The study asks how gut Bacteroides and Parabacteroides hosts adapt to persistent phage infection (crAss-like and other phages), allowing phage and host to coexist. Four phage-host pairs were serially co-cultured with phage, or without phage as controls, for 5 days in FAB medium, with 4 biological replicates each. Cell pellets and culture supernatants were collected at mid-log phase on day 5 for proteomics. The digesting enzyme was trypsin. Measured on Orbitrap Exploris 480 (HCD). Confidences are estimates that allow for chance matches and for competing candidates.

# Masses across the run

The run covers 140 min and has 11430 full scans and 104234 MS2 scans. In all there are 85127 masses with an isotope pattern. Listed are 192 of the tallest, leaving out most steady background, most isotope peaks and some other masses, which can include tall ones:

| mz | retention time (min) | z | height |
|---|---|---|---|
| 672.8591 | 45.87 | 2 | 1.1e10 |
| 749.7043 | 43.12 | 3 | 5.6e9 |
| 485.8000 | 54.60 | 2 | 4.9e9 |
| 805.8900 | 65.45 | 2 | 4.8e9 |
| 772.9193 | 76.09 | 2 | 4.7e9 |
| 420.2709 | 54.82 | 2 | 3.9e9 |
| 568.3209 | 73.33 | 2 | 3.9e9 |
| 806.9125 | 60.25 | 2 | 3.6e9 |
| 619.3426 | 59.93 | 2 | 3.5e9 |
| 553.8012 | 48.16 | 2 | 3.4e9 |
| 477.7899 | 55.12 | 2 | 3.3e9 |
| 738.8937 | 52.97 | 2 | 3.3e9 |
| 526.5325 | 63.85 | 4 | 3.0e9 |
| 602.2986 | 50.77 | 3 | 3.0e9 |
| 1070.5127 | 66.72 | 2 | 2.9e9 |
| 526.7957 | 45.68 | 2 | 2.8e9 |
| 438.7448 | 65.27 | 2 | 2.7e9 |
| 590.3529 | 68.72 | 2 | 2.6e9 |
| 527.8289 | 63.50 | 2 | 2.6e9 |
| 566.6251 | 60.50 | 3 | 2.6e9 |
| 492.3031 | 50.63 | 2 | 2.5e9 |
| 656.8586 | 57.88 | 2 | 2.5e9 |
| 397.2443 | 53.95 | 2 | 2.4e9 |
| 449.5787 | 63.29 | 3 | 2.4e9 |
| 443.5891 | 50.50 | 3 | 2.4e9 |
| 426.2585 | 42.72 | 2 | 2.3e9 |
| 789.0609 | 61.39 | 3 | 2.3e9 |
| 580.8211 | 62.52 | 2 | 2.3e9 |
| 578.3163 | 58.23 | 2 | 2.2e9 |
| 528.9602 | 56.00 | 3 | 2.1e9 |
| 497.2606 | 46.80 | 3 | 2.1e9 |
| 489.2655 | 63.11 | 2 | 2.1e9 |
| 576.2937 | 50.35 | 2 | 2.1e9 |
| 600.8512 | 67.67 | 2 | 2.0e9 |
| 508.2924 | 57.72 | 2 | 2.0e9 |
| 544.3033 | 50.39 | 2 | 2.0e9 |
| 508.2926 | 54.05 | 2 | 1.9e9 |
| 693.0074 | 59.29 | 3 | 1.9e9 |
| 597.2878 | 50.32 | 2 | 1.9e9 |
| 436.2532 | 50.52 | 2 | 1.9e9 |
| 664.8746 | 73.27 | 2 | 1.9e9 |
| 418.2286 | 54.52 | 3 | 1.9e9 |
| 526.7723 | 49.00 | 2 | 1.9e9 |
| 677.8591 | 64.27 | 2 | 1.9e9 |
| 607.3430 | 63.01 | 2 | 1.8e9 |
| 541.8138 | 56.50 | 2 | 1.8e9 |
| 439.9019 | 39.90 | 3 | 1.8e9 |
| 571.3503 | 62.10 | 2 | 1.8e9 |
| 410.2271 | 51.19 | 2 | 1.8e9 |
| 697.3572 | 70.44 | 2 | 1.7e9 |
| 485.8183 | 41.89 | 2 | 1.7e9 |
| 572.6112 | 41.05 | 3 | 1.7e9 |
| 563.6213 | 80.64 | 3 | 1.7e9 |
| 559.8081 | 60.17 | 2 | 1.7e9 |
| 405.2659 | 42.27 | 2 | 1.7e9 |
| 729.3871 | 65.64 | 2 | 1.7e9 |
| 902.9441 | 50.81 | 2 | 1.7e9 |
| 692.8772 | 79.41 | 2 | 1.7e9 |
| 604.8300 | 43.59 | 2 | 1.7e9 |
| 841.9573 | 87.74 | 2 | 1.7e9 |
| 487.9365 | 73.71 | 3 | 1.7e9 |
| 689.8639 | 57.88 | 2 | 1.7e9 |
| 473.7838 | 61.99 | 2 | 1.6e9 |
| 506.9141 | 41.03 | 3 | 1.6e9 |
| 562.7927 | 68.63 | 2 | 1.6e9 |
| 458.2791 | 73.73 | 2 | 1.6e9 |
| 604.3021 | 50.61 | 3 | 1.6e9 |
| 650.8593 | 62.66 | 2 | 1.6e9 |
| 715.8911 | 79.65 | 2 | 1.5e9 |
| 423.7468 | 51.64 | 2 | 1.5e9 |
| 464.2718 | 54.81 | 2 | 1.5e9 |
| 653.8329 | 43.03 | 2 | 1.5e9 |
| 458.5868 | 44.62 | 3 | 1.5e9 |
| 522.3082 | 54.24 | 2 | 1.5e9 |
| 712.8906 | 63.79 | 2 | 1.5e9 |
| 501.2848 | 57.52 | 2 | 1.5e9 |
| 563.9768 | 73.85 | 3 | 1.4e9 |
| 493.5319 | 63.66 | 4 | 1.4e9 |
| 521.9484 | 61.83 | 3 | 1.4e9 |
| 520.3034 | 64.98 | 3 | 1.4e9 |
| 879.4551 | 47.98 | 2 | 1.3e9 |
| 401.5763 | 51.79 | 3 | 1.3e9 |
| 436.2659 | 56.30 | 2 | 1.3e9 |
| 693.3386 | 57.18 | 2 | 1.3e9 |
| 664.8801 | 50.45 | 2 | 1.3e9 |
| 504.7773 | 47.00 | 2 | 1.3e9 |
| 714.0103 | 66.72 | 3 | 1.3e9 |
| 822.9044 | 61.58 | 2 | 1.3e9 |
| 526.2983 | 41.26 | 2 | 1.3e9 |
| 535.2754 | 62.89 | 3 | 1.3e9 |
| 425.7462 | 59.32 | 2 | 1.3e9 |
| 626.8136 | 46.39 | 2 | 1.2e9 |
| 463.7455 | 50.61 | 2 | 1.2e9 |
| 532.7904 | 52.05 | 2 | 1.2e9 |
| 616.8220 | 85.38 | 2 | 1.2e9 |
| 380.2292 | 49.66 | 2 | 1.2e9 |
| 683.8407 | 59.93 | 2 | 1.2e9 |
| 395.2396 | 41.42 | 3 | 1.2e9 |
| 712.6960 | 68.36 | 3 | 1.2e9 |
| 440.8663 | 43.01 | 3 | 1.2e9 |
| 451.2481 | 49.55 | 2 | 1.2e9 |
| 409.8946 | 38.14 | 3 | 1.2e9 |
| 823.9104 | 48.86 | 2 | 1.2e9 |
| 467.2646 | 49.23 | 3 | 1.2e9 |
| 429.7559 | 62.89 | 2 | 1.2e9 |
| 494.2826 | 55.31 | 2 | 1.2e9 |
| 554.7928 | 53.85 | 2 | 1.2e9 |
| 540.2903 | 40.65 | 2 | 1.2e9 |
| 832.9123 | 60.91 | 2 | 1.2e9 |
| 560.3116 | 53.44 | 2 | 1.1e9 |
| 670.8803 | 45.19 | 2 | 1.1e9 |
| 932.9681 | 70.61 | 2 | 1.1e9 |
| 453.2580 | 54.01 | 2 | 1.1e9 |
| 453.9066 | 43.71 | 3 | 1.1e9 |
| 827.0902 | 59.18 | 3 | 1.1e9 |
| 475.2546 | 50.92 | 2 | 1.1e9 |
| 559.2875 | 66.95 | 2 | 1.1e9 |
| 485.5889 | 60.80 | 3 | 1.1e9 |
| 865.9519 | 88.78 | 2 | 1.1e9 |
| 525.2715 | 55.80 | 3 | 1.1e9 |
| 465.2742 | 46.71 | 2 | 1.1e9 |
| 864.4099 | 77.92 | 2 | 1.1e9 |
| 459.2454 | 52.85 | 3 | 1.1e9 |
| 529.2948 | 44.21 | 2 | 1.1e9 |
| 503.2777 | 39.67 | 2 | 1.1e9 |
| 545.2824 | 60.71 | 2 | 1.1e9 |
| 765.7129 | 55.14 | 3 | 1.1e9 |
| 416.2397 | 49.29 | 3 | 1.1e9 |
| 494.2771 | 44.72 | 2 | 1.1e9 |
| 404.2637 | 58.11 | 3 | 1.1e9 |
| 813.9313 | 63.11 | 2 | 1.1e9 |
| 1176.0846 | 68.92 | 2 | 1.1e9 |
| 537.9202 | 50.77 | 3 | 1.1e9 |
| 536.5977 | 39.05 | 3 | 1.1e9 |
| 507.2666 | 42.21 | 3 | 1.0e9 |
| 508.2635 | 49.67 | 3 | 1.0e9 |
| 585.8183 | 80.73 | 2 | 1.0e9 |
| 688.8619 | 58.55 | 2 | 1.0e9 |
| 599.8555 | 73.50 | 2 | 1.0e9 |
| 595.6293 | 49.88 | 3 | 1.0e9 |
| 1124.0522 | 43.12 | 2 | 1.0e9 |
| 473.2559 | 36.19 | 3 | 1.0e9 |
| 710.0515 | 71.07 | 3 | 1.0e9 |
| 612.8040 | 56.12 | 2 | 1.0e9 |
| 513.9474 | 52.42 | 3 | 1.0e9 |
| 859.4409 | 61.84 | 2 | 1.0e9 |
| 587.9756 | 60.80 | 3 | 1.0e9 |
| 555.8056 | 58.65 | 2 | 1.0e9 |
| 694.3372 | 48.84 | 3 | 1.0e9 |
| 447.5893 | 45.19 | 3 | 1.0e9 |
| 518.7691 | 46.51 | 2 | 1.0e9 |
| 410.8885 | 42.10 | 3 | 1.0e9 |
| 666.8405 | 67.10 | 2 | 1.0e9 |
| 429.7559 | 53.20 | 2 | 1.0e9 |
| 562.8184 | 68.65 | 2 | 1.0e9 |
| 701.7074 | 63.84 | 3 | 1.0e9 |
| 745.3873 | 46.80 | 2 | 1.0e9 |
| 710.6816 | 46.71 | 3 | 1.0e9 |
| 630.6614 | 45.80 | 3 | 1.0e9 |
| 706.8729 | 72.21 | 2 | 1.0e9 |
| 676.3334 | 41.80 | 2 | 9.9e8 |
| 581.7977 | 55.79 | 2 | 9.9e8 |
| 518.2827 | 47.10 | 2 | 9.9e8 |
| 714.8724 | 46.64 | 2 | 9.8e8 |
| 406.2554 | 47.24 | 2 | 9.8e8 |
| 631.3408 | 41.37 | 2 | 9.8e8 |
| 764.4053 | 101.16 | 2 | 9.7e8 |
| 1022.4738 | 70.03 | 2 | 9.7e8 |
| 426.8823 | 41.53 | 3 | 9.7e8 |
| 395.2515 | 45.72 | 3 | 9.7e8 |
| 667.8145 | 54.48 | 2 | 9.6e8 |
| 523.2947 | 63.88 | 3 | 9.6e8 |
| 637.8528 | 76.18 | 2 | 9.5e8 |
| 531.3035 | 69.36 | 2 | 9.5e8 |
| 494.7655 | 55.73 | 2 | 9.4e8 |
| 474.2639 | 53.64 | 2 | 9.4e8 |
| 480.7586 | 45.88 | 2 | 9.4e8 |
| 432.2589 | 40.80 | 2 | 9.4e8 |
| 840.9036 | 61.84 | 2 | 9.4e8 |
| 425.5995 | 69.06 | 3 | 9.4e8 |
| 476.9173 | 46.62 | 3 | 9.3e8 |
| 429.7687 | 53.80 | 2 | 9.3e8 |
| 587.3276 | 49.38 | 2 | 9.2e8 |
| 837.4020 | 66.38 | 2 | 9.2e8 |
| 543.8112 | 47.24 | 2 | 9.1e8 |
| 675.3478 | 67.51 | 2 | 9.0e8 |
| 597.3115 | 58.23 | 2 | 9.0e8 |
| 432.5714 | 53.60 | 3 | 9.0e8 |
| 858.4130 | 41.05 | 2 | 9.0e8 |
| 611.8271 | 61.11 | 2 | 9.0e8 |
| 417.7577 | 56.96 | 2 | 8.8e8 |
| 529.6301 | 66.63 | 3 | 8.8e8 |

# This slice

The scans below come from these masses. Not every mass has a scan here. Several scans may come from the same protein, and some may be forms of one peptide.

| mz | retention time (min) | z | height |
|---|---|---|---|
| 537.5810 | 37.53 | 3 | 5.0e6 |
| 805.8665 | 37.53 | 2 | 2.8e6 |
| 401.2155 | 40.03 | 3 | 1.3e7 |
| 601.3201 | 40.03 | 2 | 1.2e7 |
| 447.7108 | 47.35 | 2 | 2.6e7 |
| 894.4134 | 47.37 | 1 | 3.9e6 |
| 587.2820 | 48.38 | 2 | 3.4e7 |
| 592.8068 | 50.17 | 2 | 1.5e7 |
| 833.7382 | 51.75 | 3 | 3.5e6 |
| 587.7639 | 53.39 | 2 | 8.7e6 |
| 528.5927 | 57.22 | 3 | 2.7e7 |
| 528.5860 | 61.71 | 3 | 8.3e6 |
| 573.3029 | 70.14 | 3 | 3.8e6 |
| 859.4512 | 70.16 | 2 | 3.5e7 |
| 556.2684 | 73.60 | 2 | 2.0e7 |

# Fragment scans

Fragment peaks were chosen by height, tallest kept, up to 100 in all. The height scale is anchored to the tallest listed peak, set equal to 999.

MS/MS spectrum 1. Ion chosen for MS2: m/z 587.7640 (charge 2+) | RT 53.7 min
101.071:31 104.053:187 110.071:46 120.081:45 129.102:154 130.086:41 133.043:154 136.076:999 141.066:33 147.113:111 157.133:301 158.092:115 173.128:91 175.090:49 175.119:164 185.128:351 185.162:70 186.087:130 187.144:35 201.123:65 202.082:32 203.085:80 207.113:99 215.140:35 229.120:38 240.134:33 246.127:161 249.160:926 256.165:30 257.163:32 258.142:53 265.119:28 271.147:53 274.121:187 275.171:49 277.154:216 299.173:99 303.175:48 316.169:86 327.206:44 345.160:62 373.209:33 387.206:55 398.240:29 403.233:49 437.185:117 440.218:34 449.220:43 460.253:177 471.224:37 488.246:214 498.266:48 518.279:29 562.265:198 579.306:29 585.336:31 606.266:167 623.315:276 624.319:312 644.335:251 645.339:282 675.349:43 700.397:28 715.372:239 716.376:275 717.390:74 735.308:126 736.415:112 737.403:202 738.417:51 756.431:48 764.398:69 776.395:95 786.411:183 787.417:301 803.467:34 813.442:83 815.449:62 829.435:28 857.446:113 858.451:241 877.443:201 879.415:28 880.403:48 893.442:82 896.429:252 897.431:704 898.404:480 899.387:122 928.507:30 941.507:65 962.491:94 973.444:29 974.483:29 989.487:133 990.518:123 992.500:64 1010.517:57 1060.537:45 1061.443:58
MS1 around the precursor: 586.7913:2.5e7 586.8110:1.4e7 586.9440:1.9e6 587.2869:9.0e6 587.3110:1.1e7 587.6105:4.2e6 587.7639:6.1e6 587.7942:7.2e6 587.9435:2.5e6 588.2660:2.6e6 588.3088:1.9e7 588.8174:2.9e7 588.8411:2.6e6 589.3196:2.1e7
Assigned peaks: y1 +R at 175.119; y3 +AG at 303.175; y6 +GMD at 606.266; y7 +E at 735.308; y9 +YY at 1061.443; b2 +LY at 277.154; b3 +Y at 440.218; y1-NH3 at 158.092; a2 at 249.160; M immonium at 104.053; Y immonium at 136.076
Best candidate: LYYEGMDAGR
Probability: 0.99
Alternatives: none in contention
Another precursor seems to contribute: LAMAAAGVPTDR [z=2] - b2 at 185.128; b3 at 316.169; b4 at 387.206; y4 at 488.246; y6 at 644.335; y7 at 715.372; y8 at 786.411; y9 at 857.446

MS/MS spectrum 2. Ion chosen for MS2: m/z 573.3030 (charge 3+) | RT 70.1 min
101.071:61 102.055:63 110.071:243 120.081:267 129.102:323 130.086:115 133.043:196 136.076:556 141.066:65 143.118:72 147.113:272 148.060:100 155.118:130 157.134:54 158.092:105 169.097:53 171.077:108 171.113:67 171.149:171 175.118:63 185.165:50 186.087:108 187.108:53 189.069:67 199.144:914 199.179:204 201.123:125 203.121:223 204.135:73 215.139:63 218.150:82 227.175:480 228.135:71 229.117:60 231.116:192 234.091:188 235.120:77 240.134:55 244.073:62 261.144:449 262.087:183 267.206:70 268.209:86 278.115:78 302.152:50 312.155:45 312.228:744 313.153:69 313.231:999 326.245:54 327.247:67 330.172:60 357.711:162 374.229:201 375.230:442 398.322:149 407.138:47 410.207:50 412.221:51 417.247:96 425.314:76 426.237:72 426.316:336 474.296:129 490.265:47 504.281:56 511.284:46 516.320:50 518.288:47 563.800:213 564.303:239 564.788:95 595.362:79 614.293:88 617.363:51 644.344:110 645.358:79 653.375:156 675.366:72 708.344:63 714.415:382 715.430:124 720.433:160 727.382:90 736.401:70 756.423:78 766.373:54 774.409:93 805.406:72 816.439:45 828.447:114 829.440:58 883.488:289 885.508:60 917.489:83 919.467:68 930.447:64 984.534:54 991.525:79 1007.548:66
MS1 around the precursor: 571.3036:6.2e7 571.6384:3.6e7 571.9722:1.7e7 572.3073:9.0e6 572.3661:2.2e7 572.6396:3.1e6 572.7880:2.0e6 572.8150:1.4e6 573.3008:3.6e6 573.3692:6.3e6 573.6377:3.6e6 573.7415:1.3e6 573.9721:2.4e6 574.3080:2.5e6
Assigned peaks: y1 +K at 147.113; y2 +G at 204.135; y4 +NV at 417.247; y5 +V at 516.320; y6 +T at 617.363; y7 +P at 714.415; y7++ at 357.711; y9 +YN at 991.525; b2 +VM at 231.116; b3 +A at 302.152; b7 at 614.293; b8 +I at 727.382; y1-H2O at 129.102; y1-NH3 at 130.086; y2-NH3 at 187.108; a2 at 203.121; Y immonium at 136.076
Best candidate: VMAPSAGIYNPTVNVGK
Probability: 0.99
Alternatives: none in contention

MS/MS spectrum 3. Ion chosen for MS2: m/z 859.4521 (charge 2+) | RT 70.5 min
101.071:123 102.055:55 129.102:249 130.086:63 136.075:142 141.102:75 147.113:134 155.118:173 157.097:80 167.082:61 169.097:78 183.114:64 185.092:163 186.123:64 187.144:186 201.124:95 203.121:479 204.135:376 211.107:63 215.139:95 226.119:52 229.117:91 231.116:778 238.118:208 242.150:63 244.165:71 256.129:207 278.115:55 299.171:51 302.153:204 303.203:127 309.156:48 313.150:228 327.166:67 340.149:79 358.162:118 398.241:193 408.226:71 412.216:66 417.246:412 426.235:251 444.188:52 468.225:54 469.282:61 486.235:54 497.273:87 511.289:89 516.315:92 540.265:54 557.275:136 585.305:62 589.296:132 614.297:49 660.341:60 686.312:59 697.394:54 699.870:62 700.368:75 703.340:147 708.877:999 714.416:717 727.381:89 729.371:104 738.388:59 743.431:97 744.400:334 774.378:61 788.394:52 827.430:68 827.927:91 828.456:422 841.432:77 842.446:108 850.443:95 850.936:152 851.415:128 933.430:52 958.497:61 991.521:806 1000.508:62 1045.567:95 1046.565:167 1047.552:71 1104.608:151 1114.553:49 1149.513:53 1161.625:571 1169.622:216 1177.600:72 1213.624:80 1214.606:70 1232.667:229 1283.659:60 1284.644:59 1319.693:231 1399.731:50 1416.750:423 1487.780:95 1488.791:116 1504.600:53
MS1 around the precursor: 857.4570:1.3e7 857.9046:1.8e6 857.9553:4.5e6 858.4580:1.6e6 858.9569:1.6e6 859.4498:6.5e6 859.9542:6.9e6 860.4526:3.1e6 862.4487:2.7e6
Same neutral mass as scan 2, in a different charge state and at about the same time. The peaks in common include scan 2's b7, b8, y1, y2, y4, y5, y7 and y9.
Assigned peaks: y1 +K at 147.113; y2 +G at 204.135; y3 +V at 303.203; y4 +N at 417.246; y5 +V at 516.315; y7 +PT at 714.416; y8 +N at 828.456; y9 +Y at 991.521; y10 +I at 1104.608; y11 +G at 1161.625; y12 +A at 1232.667; y13 +S at 1319.693; y14 +P at 1416.750; y14++ at 708.877; y15 +A at 1487.780; y15++ at 744.400; b2 +VM at 231.116; b3 +A at 302.153; b5 +PS at 486.235; b6 +A at 557.275; b7 +G at 614.297; b8 +I at 727.381; y1-H2O at 129.102; y1-NH3 at 130.086; y2-H2O at 186.123; y7-NH3 at 697.394; y14-NH3 at 1399.731; y14-H2O++ at 699.870; y14-NH3++ at 700.368; b5-H2O at 468.225; a2 at 203.121; p-H2O++ at 850.443; p-NH3++ at 850.936; internal-AP-CO at 141.102; internal-VG at 157.097; internal-PS-H2O at 167.082; internal-AP at 169.097; internal-TV-H2O at 183.114; internal-PS at 185.092; internal-TV at 201.124; internal-APS-H2O at 238.118; internal-AGI at 242.150; internal-APS at 256.129; internal-YN at 278.115; internal-NPT at 313.150; internal-APSA at 327.166; internal-NPTV at 412.216; internal-PSAGI at 426.235; internal-PTVNV at 511.289; internal-PSAGIY at 589.296; Y immonium at 136.075; y15 iso1 at 1488.791
Best candidate: VMAPSAGIYNPTVNVGK
Probability: 0.99
Alternatives: none in contention

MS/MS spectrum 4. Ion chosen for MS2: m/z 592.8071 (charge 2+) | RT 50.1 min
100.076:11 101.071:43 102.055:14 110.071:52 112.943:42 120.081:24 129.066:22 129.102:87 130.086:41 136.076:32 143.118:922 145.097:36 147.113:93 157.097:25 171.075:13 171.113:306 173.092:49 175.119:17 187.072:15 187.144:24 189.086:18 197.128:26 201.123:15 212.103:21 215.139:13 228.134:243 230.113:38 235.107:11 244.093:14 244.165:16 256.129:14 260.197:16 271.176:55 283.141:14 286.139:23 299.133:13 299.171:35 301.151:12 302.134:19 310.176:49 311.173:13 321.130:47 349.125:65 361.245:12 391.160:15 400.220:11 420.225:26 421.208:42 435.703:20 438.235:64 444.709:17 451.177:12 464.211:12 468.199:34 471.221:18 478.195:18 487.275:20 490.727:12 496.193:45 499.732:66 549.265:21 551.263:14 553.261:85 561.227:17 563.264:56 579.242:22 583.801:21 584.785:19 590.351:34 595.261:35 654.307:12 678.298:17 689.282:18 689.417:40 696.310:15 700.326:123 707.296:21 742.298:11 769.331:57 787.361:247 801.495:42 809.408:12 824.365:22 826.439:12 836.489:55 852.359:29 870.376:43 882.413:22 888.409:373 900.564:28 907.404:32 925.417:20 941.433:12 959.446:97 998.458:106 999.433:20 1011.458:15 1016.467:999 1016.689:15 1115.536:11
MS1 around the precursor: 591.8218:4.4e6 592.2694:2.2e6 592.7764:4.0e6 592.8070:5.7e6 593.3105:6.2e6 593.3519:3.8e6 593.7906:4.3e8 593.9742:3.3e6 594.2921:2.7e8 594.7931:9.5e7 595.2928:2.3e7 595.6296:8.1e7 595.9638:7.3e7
Assigned peaks: y1 +K at 147.113; y2 +L at 260.197; y3 +T at 361.245; y5 +TQ at 590.351; y6 +V at 689.417; y7 +F at 836.489; y8++ +H at 487.275; b4 at 349.125; b5 +F at 496.193; b6 +V at 595.261; b7 +T at 696.310; b8 +Q at 824.365; b9 +T at 925.417; y1-H2O at 129.102; y1-NH3 at 130.086; b7-H2O at 678.298; b9-H2O at 907.404; a4 at 321.130; a5 at 468.199; p-H2O++ at 583.801; Q immonium at 101.071; H immonium at 110.071; F immonium at 120.081
Best candidate: GN[Ammonia-loss]GHFVTQTLK
Probability: 0.40
Alternatives: another sequence or form (0.60)

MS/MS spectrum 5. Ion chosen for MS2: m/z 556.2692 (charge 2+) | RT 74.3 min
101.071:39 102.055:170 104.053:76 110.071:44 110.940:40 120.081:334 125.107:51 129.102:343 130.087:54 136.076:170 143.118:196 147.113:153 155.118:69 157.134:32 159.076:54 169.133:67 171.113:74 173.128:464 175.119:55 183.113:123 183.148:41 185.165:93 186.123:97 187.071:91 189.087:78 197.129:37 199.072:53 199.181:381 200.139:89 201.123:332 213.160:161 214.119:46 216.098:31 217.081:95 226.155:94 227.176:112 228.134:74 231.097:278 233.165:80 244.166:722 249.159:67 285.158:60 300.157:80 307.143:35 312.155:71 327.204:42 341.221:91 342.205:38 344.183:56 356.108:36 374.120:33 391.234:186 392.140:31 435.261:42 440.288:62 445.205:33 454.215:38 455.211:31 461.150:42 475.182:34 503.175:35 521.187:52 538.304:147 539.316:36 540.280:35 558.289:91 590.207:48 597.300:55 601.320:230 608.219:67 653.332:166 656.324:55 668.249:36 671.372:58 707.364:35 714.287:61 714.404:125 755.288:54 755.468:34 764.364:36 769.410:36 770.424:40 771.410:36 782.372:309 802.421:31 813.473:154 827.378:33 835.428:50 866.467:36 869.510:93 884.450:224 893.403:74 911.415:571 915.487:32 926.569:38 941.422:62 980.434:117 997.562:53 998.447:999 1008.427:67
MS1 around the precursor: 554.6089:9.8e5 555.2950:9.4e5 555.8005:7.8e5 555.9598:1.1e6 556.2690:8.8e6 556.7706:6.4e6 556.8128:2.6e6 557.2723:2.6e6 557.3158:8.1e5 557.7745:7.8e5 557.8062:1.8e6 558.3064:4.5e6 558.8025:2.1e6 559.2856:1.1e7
Assigned peaks: y1 +K at 147.113; y2 +P at 244.166; y3 +F at 391.234; y4 +F at 538.304; y5 +D at 653.332; y6 +E at 782.372; y7 +E at 911.415; y8 +S at 998.447; b2 +IS at 201.123; y1-H2O at 129.102; y1-NH3 at 130.087; y2-H2O at 226.155; y6-H2O at 764.364; y7-H2O at 893.403; y8-H2O at 980.434; b2-H2O at 183.113; b3-H2O at 312.155; a2 at 173.128; internal-SE-CO at 189.087; internal-SE-H2O at 199.072; internal-SE at 217.081; internal-EED-H2O at 356.108; internal-EED at 374.120; internal-SEED at 461.150; internal-EEDF at 521.187; E immonium at 102.055; F immonium at 120.081
Best candidate: ISEEDFFPK
Probability: 0.50
Alternatives: LSEEDFFPK (0.50)
I/L variants: identical fragment masses.

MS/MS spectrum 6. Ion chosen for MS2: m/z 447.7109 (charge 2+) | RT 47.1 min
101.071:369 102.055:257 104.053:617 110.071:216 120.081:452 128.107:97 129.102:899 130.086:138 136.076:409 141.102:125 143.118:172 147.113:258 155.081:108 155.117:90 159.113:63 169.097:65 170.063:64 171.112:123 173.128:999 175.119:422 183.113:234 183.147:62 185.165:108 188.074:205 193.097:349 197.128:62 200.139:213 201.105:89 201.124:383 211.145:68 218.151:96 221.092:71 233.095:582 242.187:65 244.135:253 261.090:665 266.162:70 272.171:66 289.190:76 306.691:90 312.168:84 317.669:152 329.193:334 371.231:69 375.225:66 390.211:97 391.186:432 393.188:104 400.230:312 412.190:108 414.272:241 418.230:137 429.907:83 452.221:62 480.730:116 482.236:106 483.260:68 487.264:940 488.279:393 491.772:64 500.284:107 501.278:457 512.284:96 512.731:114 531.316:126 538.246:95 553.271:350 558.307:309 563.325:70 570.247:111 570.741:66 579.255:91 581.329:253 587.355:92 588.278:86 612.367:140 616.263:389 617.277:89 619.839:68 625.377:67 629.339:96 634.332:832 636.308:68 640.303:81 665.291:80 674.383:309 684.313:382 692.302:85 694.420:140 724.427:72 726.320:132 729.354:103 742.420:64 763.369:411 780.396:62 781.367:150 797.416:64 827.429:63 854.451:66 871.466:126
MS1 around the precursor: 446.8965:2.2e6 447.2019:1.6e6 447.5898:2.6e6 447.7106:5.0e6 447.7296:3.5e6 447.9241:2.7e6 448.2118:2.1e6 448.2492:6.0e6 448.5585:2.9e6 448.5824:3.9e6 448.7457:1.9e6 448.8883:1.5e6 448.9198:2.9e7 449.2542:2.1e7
Assigned peaks: y1 +R at 175.119; y3 +TN at 390.211; y4 +P at 487.264; y4++ at 244.135; y5 +F at 634.332; y5++ at 317.669; y6 +E at 763.369; b2 +ME at 261.090; a2 at 233.095; E immonium at 102.055; M immonium at 104.053; F immonium at 120.081
Best candidate: MEFPTNR
Probability: 0.95
Alternatives: none in contention
Another precursor seems to contribute: EVIKEIQTAGPR [z=3] - y2 at 272.171; y3 at 329.193; y4 at 400.230; y5 at 501.278; y6 at 629.339; y7 at 742.420; y8 at 871.466

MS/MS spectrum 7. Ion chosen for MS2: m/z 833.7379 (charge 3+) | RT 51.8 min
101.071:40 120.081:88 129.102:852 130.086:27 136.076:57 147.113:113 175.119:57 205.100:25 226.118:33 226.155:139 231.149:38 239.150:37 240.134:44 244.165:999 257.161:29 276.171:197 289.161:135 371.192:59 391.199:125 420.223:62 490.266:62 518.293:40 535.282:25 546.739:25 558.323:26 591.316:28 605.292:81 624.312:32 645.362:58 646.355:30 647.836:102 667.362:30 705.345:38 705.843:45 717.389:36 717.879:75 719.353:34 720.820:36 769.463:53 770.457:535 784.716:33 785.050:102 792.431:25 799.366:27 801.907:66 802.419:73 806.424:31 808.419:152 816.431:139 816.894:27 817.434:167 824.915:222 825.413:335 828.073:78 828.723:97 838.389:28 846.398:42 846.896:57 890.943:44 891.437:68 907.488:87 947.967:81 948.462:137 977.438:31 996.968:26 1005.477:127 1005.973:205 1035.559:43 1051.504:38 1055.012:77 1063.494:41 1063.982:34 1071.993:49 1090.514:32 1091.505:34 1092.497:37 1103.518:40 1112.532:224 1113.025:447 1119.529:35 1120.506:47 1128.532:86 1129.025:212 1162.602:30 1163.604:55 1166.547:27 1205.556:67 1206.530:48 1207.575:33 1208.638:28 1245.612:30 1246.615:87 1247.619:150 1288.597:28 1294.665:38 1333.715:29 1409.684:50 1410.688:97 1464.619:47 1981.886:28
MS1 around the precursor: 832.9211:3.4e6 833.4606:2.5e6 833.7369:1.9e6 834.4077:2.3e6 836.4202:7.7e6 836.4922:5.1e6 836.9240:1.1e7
Assigned peaks: y1 +K at 147.113; y2 +P at 244.165; y6 at 558.323; y7 +S at 645.362; y8 +Y at 808.419; y9 +V at 907.488; y10++ +K at 518.293; y13 +SGD at 1294.665; y13++ at 647.836; y14 +D at 1409.684; y14++ at 705.345; y18++ at 890.943; y19++ +N at 947.967; y20++ +D at 1005.477; y21++ +V at 1055.012; y22++ +D at 1112.532; y23+++ +K at 784.716; b2 +FK at 276.171; b3 +D at 391.199; b4 +V at 490.266; b5 +D at 605.292; b9 at 977.438; b10 +I at 1090.514; b11 +D at 1205.556; b14 +SGD at 1464.619; b16++ +KV at 846.398; b21++ at 1071.993; b22++ +I at 1128.532; y1-H2O at 129.102; y1-NH3 at 130.086; y2-H2O at 226.155; y17-H2O++ at 824.915; y17-NH3++ at 825.413; y20-NH3++ at 996.968; y22-H2O++ at 1103.518; b19-NH3 at 1981.886; b22-H2O++ at 1119.529; p-NH3+++ at 828.073; F immonium at 120.081; Y immonium at 136.076; y14++ iso1 at 705.843; b16++ iso1 at 846.896; y18++ iso1 at 891.437; y19++ iso1 at 948.462; y20++ iso1 at 1005.973; y22++ iso1 at 1113.025; b22++ iso1 at 1129.025
Best candidate: FKDVDNNGSIDSGDKVYSGSGIPK
Probability: 0.99
Alternatives: none in contention

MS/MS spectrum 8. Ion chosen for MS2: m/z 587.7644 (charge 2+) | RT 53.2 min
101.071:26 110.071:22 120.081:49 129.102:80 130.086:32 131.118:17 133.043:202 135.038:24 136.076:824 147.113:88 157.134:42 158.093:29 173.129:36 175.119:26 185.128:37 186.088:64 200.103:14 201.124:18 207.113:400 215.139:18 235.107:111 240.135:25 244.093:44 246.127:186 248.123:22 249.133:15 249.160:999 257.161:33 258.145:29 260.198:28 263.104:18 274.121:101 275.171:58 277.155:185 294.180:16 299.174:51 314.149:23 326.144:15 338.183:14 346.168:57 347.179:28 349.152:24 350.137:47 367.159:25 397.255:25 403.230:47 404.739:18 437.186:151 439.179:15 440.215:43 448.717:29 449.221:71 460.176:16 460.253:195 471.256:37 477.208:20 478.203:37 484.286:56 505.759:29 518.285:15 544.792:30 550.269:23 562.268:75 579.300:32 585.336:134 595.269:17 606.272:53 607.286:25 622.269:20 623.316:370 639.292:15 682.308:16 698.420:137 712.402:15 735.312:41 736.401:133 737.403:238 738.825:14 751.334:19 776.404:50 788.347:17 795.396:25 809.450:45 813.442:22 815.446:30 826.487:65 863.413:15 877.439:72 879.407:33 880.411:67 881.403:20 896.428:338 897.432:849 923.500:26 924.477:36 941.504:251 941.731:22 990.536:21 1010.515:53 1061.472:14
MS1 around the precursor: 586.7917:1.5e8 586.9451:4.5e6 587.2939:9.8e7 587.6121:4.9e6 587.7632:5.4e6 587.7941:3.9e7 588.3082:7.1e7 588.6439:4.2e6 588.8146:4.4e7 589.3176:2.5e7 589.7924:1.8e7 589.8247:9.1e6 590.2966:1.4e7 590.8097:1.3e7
The same precursor as scan 1 and at about the same time. Recurring here: scan 1's b2, b3, y1, y6 and y7.
Assigned peaks: y1 +R at 175.119; y6 at 606.272; y7 +E at 735.312; b2 +LY at 277.155; b3 +Y at 440.215; y1-NH3 at 158.093; a2 at 249.160; internal-DAG at 244.093; internal-YEG at 350.137; Y immonium at 136.076
Best candidate: LYYEGMDAGR
Probability: 0.80
Alternatives: another sequence or form (0.20)
Another precursor seems to contribute: YIC[Carbamidomethyl]IYGGAQK [z=2] - y1 at 147.113; y2 at 275.171; y4 at 403.230; b3 at 437.186; y5 at 460.253; b4 at 550.269; y6 at 623.316; y7 at 736.401; y8 at 896.428

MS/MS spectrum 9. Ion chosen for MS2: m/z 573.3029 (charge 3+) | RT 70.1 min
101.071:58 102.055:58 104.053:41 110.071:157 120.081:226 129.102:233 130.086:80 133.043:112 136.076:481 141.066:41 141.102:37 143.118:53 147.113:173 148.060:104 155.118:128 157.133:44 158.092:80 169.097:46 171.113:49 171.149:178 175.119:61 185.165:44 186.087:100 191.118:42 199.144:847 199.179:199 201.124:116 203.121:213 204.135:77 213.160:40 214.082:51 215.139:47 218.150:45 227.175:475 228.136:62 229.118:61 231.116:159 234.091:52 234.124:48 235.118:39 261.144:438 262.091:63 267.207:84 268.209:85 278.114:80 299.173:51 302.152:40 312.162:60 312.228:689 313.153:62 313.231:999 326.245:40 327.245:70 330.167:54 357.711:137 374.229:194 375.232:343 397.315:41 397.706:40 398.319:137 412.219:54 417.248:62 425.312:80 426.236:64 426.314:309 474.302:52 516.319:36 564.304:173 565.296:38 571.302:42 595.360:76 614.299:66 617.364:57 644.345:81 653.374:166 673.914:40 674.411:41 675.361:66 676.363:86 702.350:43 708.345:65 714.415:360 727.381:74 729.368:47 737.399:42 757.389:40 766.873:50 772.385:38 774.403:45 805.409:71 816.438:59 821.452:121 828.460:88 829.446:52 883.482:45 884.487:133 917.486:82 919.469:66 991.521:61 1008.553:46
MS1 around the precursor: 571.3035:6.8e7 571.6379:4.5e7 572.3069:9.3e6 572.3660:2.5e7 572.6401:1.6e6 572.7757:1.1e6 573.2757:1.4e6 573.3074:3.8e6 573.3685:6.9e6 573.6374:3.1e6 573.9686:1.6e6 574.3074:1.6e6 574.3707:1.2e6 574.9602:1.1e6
Same precursor as scan 2 and at about the same time. Recurring here: that scan's y1, y2, y4, y5, y6, y7, y7++ and y9.
Assigned peaks: y1 +K at 147.113; y2 +G at 204.135; y4 +NV at 417.248; y5 +V at 516.319; y6 +T at 617.364; y7 +P at 714.415; y7++ at 357.711; y8 +N at 828.460; y9 +Y at 991.521; b2 +VM at 231.116; b3 +A at 302.152; b7 at 614.299; b8 +I at 727.381; y1-H2O at 129.102; y1-NH3 at 130.086; a2 at 203.121; M immonium at 104.053; Y immonium at 136.076
Best candidate: VMAPSAGIYNPTVNVGK
Probability: 0.99
Alternatives: none in contention

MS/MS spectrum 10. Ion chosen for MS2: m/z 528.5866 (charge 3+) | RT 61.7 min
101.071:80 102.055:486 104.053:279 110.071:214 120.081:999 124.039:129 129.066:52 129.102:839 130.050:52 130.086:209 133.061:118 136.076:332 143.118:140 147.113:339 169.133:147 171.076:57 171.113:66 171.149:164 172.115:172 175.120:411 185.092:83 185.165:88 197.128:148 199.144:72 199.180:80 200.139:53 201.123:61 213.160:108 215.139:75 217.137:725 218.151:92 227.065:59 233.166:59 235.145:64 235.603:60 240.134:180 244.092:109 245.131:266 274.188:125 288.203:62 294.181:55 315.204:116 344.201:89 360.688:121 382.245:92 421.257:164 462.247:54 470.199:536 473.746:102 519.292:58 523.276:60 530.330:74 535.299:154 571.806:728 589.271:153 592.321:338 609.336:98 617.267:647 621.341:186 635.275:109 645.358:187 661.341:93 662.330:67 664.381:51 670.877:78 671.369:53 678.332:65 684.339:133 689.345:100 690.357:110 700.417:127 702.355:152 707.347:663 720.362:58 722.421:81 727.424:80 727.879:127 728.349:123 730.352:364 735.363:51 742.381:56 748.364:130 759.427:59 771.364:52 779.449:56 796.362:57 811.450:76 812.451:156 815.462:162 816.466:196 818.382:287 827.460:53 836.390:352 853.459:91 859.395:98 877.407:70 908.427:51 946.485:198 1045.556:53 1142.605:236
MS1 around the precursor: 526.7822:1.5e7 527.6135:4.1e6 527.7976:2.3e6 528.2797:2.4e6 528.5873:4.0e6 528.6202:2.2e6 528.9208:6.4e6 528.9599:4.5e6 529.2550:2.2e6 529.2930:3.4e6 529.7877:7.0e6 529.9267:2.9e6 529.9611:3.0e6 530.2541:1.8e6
Assigned peaks: y1 +R at 175.120; y2 +V at 274.188; y3 +F at 421.257; y4 +N at 535.299; y5 +G at 592.321; y6 +N[Deamidated] at 707.347; y7 +E at 836.390; y11++ at 684.339; b5 at 635.275; b6 +L at 748.364; b7 +E at 877.407; y7-H2O at 818.382; b4-H2O at 470.199; b4-H2O++ at 235.603; b5-H2O at 617.267; b6-H2O at 730.352; b7-H2O at 859.395; a1 at 102.055; F immonium at 120.081
Best candidate: ESDRFLEN[Deamidated]GNFVR
Probability: 0.99
Alternatives: none in contention

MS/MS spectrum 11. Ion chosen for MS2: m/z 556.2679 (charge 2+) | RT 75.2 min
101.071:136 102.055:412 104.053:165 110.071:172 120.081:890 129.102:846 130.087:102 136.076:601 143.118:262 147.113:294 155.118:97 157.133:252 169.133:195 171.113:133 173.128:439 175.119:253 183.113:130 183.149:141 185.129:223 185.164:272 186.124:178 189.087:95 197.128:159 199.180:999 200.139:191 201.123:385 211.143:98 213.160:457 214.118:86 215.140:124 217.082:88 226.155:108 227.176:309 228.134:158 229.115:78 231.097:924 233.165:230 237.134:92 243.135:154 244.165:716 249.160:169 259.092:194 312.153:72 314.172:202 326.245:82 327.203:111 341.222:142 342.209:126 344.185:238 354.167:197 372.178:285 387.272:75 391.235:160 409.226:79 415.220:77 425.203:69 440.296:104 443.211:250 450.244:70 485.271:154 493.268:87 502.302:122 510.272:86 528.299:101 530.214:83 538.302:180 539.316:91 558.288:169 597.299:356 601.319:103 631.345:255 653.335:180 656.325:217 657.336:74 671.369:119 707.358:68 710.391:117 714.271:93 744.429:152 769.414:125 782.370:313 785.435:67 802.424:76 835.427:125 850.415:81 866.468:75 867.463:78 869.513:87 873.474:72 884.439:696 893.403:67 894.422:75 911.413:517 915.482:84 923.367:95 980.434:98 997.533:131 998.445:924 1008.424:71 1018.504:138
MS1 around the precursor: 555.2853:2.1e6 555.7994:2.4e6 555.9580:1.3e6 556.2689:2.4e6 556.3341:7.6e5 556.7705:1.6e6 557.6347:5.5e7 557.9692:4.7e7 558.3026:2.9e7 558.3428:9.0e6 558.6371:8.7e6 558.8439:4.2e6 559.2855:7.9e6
Assigned peaks: y1 +K at 147.113; y2 +P at 244.165; y3 +F at 391.235; y4 +F at 538.302; y5 +D at 653.335; y6 +E at 782.370; y7 +E at 911.413; y8 +S at 998.445; b2 +IS at 201.123; y1-H2O at 129.102; y1-NH3 at 130.087; y2-H2O at 226.155; y7-H2O at 893.403; y8-H2O at 980.434; b2-H2O at 183.113; b3-H2O at 312.153; a2 at 173.128; E immonium at 102.055; F immonium at 120.081
Best candidate: ISEEDFFPK
Probability: 0.50
Alternatives: LSEEDFFPK (0.50)
I/L variants: identical fragment masses.

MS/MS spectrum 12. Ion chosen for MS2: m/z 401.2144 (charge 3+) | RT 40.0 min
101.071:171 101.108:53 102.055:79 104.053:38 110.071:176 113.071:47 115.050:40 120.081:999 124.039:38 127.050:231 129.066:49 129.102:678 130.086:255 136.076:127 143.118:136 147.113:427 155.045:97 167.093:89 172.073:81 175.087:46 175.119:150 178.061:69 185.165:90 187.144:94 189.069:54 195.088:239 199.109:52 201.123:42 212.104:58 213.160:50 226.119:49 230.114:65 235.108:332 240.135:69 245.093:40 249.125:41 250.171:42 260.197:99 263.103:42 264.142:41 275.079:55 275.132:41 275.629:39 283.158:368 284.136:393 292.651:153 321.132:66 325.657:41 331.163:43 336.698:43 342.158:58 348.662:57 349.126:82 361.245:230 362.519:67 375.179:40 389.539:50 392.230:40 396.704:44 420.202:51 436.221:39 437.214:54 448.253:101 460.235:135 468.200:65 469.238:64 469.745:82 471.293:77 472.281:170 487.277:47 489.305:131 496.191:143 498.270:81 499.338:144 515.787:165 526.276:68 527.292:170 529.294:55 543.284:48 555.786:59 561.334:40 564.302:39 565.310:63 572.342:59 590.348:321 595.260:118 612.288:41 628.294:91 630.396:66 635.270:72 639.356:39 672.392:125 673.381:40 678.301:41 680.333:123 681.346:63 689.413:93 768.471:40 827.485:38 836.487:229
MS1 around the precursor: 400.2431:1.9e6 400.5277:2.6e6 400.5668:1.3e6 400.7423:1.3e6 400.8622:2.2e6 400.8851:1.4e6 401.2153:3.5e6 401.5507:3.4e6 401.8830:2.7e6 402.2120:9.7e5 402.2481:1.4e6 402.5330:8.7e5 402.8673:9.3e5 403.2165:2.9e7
Assigned peaks: y1 +K at 147.113; y2 +L at 260.197; y3 +T at 361.245; y4 +Q at 489.305; y5 +T at 590.348; y6 +V at 689.413; y7 +F at 836.487; y8++ +H at 487.277; y9++ +G at 515.787; b2 +GN at 172.073; b6 at 612.288; y1-H2O at 129.102; y1-NH3 at 130.086; y4-H2O at 471.293; y4-NH3 at 472.281; y5-H2O at 572.342; y6-NH3 at 672.392; y6-NH3++ at 336.698; b2-NH3 at 155.045; b4-NH3 at 349.126; b5-NH3 at 496.191; b6-NH3 at 595.260; b7-NH3++ at 348.662; internal-TQT at 331.163; internal-GHF at 342.158; Q immonium at 101.071; K immonium at 101.108; H immonium at 110.071; F immonium at 120.081
Best candidate: GNGHFVTQTLK
Probability: 0.99
Alternatives: none in contention
Another precursor seems to contribute: RPGQSLITTAR [z=3] - y1 at 175.119; y4 at 448.253; b5 at 526.276; y5 at 561.334; b6 at 639.356

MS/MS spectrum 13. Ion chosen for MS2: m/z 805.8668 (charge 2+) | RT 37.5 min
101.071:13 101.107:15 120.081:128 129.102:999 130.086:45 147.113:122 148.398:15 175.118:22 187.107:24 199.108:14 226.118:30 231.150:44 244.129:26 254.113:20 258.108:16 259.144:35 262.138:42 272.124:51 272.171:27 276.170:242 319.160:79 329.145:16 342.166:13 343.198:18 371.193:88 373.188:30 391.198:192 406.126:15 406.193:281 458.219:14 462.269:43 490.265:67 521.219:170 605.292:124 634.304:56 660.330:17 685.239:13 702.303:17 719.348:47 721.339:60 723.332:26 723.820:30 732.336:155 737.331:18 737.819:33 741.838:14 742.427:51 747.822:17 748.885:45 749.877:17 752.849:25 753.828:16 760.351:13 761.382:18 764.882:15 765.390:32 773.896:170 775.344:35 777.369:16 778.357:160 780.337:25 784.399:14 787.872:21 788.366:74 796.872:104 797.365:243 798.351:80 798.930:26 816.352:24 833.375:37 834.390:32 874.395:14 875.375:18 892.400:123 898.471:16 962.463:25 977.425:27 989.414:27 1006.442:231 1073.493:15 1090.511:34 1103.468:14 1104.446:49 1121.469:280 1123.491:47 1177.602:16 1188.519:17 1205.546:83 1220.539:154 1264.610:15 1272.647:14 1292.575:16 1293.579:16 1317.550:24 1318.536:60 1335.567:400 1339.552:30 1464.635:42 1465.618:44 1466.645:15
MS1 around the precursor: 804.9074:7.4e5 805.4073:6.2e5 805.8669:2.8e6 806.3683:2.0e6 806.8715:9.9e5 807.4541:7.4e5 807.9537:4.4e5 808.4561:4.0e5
Compared with scan 7, the neutral mass is about 888.47 Da lighter. The peaks in common include that scan's b3, b4, b5, b9, b10, b11, b14 and y1. Moved by the same mass: that scan's y13 to 406.193 (y4 here), y14 to 521.219 (y5 here).
Assigned peaks: y1 +K at 147.113; y2 +D at 262.138; y3 +G at 319.160; y4 +S at 406.193; y5 +D at 521.219; y6 +I at 634.304; y7 +S at 721.339; y8 +G at 778.357; y9 +N at 892.400; y10 +N at 1006.442; y11 +D at 1121.469; y12 +V at 1220.539; y13 +D at 1335.567; y14++ +K at 732.336; b2 +FK at 276.170; b3 +D at 391.198; b4 +V at 490.265; b5 +D at 605.292; b7 +NN at 833.375; b9 +GS at 977.425; b10 +I at 1090.511; b11 +D at 1205.546; b12 +S at 1292.575; b14 +GD at 1464.635; y1-H2O at 129.102; y1-NH3 at 130.086; y2-H2O at 244.129; y8-H2O at 760.351; y9-H2O at 874.395; y9-NH3 at 875.375; y10-NH3 at 989.414; y11-H2O at 1103.468; y11-NH3 at 1104.446; y13-H2O at 1317.550; y13-NH3 at 1318.536; y14-H2O++ at 723.332; b2-NH3 at 259.144; b3-H2O at 373.188; b6-NH3 at 702.303; b7-NH3 at 816.352; b10-NH3 at 1073.493; b11-NH3 at 1188.519; a4 at 462.269; internal-VDN at 329.145; internal-KDV at 343.198; K immonium at 101.107; F immonium at 120.081; b12 iso1 at 1293.579
Best candidate: FKDVDNNGSIDSGDK
Probability: 0.99
Alternatives: none in contention

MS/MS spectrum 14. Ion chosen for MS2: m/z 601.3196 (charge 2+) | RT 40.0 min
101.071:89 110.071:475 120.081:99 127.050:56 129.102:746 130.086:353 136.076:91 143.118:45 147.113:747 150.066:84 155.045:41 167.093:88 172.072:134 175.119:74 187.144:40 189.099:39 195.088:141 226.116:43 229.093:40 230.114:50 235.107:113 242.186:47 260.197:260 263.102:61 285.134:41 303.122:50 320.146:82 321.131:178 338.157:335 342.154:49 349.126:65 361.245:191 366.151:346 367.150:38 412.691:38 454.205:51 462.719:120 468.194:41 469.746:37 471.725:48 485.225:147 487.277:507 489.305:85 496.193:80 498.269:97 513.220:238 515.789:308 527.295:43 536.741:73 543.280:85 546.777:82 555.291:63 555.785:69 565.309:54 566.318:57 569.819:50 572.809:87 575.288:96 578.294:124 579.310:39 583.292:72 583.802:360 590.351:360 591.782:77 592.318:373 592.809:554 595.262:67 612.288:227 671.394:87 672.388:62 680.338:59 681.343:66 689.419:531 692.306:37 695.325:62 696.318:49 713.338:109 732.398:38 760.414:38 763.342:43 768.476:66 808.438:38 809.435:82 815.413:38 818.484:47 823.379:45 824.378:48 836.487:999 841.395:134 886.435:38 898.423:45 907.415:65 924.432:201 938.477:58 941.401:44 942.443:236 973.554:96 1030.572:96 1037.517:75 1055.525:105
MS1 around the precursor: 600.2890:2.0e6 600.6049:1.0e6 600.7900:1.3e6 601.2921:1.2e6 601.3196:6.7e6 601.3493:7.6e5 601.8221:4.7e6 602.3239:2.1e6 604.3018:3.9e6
Same neutral mass as scan 12, at another charge and at about the same time. Recurring here: scan 12's y2, y3, y4, y5, y6, y7, y8++ and y9++.
Assigned peaks: y1 +K at 147.113; y2 +L at 260.197; y3 +T at 361.245; y4 +Q at 489.305; y5 +T at 590.351; y6 +V at 689.419; y7 +F at 836.487; y8 +H at 973.554; y8++ at 487.277; y9 +G at 1030.572; y9++ at 515.789; y10++ +N at 572.809; b2 +GN at 172.072; b3 +G at 229.093; b4 +H at 366.151; b5 +F at 513.220; b6 +V at 612.288; b7 +T at 713.338; b8 +Q at 841.395; b9 +T at 942.443; b9++ at 471.725; b10 +L at 1055.525; y1-H2O at 129.102; y1-NH3 at 130.086; y2-H2O at 242.186; y6-NH3 at 672.388; y7-H2O at 818.484; b2-NH3 at 155.045; b4-NH3 at 349.126; b5-NH3 at 496.193; b6-NH3 at 595.262; b7-H2O at 695.325; b8-H2O at 823.379; b8-NH3++ at 412.691; b9-H2O at 924.432; b9-H2O++ at 462.719; b10-H2O at 1037.517; a4 at 338.157; a5 at 485.225; p-H2O++ at 592.318; p-NH3++ at 592.809; internal-GH-CO at 167.093; internal-GH at 195.088; internal-TQ at 230.114; internal-HF at 285.134; internal-GHF at 342.154; Q immonium at 101.071; H immonium at 110.071; F immonium at 120.081
Best candidate: GNGHFVTQTLK
Probability: 0.99
Alternatives: none in contention

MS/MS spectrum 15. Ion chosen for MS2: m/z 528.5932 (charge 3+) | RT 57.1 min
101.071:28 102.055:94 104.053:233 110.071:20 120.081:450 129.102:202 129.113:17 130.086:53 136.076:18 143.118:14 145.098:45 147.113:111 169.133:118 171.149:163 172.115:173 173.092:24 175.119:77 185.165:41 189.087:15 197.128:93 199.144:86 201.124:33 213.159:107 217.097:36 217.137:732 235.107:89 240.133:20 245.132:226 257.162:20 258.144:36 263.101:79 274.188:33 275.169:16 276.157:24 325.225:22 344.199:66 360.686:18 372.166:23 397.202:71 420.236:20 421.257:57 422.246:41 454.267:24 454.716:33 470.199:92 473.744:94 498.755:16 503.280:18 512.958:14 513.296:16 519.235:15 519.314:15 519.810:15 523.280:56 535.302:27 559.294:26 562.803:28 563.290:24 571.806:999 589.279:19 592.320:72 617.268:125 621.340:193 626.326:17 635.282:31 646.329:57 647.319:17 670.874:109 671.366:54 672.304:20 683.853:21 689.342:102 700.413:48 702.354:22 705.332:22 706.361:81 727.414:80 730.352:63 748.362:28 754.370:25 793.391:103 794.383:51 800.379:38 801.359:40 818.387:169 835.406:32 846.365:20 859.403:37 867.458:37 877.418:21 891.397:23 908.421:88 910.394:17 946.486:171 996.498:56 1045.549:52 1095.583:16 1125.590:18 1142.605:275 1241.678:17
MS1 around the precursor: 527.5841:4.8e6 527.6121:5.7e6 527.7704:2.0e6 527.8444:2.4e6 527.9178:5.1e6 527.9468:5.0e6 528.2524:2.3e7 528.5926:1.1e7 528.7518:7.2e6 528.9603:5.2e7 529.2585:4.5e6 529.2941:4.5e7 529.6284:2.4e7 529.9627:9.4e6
Assigned peaks: y1 +R at 175.119; y2 +V at 274.188; y3 +F at 421.257; y4 +N at 535.302; y5 +G at 592.320; y6 +N at 706.361; y7 +E at 835.406; y10++ +RFL at 626.326; y11++ +D at 683.853; b5 at 635.282; b6 +L at 748.362; b7 +E at 877.418; y2-NH3 at 257.162; y6-NH3 at 689.342; y7-NH3 at 818.387; b4-H2O at 470.199; b5-H2O at 617.268; b6-H2O at 730.352; b7-H2O at 859.403; a1 at 102.055; a2 at 189.087; F immonium at 120.081; R immonium at 129.113
Best candidate: ESDRFLENGNFVR selected as M+1
Probability: 0.99
Alternatives: none in contention

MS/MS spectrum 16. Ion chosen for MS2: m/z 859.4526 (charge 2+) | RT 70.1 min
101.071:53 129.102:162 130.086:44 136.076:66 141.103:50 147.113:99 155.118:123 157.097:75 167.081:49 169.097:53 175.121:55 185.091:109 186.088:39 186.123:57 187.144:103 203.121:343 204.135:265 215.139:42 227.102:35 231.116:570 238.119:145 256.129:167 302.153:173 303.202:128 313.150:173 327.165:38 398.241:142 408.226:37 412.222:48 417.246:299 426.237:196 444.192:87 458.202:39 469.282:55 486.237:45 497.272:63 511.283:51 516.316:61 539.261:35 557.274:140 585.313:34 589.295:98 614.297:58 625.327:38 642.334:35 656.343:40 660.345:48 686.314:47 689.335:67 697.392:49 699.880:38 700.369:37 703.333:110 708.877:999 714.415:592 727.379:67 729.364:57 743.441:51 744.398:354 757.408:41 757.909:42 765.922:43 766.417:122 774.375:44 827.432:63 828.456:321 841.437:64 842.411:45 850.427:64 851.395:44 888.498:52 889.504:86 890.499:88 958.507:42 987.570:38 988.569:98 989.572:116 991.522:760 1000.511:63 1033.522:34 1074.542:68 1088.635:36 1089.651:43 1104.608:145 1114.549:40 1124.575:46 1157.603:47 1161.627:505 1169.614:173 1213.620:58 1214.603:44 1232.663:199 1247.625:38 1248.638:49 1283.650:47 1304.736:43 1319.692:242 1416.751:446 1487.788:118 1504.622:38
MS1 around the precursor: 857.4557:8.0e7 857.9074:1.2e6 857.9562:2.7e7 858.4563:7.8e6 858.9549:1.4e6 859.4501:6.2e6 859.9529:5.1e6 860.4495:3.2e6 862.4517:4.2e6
Same precursor as scan 3 and at about the same time. The peaks in common include that scan's y10, y11, y12, y13, y14, y14++, y15 and y15++.
Assigned peaks: y1 +K at 147.113; y2 +G at 204.135; y3 +V at 303.202; y4 +N at 417.246; y5 +V at 516.316; y7 +PT at 714.415; y8 +N at 828.456; y9 +Y at 991.522; y10 +I at 1104.608; y11 +G at 1161.627; y12 +A at 1232.663; y13 +S at 1319.692; y13++ at 660.345; y14 +P at 1416.751; y14++ at 708.877; y15 +A at 1487.788; y15++ at 744.398; b2 +VM at 231.116; b3 +A at 302.153; b5 +PS at 486.237; b6 +A at 557.274; b7 +G at 614.297; b8 +I at 727.379; y1-H2O at 129.102; y1-NH3 at 130.086; y2-H2O at 186.123; y7-NH3 at 697.392; y14-H2O++ at 699.880; y14-NH3++ at 700.369; b6-H2O at 539.261; b13-H2O at 1283.650; a2 at 203.121; internal-AP-CO at 141.103; internal-VG at 157.097; internal-PS-H2O at 167.081; internal-AP at 169.097; internal-PS at 185.091; internal-APS-H2O at 238.119; internal-APS at 256.129; internal-NPT at 313.150; internal-APSA at 327.165; internal-NPTV at 412.222; internal-PSAGI at 426.237; internal-PTVNV at 511.283; internal-PSAGIY at 589.295; Y immonium at 136.076
Best candidate: VMAPSAGIYNPTVNVGK
Probability: 0.99
Alternatives: none in contention

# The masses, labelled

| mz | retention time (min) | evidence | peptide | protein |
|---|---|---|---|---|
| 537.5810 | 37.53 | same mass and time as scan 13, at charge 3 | FKDVDNNGSIDSGDK | TonB-dependent receptor (A0A415MXN0) |
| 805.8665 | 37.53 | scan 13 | FKDVDNNGSIDSGDK | TonB-dependent receptor (A0A415MXN0) |
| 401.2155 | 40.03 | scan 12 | GNGHFVTQTLK | TonB-dependent receptor (A0A415MXN0) |
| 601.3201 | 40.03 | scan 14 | GNGHFVTQTLK | TonB-dependent receptor (A0A415MXN0) |
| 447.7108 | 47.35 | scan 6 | MEFPTNR | TonB-dependent receptor (A0A415MXN0) |
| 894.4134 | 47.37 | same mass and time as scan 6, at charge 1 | MEFPTNR | TonB-dependent receptor (A0A415MXN0) |
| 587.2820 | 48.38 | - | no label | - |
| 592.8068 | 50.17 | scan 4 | GN[Ammonia-loss]GHFVTQTLK (only a guess) | TonB-dependent receptor (A0A415MXN0), if the peptide is right |
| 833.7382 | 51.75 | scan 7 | FKDVDNNGSIDSGDKVYSGSGIPK | TonB-dependent receptor (A0A415MXN0) |
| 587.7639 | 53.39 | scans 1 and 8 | LYYEGMDAGR | TonB-dependent receptor (A0A415MXN0) |
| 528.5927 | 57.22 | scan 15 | ESDRFLENGNFVR selected as M+1 | TonB-dependent receptor (A0A415MXN0) |
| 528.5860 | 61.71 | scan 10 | ESDRFLEN[Deamidated]GNFVR | TonB-dependent receptor (A0A415MXN0) |
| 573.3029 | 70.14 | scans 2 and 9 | VMAPSAGIYNPTVNVGK | TonB-dependent receptor (A0A415MXN0) |
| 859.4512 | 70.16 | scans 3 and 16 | VMAPSAGIYNPTVNVGK | TonB-dependent receptor (A0A415MXN0) |
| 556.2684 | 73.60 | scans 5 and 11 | ISEEDFFPK (I or L uncertain) | TonB-dependent receptor (A0A415MXN0) |

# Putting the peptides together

- Scans 1, 2, 3, 5, 6, 7, 9, 10, 11, 12, 13, 14, 15 and 16: 8 peptides of TonB-dependent receptor (DWZ95_21080, A0A415MXN0, Bacteroides intestinalis). These scans cover residues 412-418, 629-637, 737-753, 803-813, 857-880, 914-923 and 956-968 of its 1041 residues. Scans 4 and 8 may belong here too.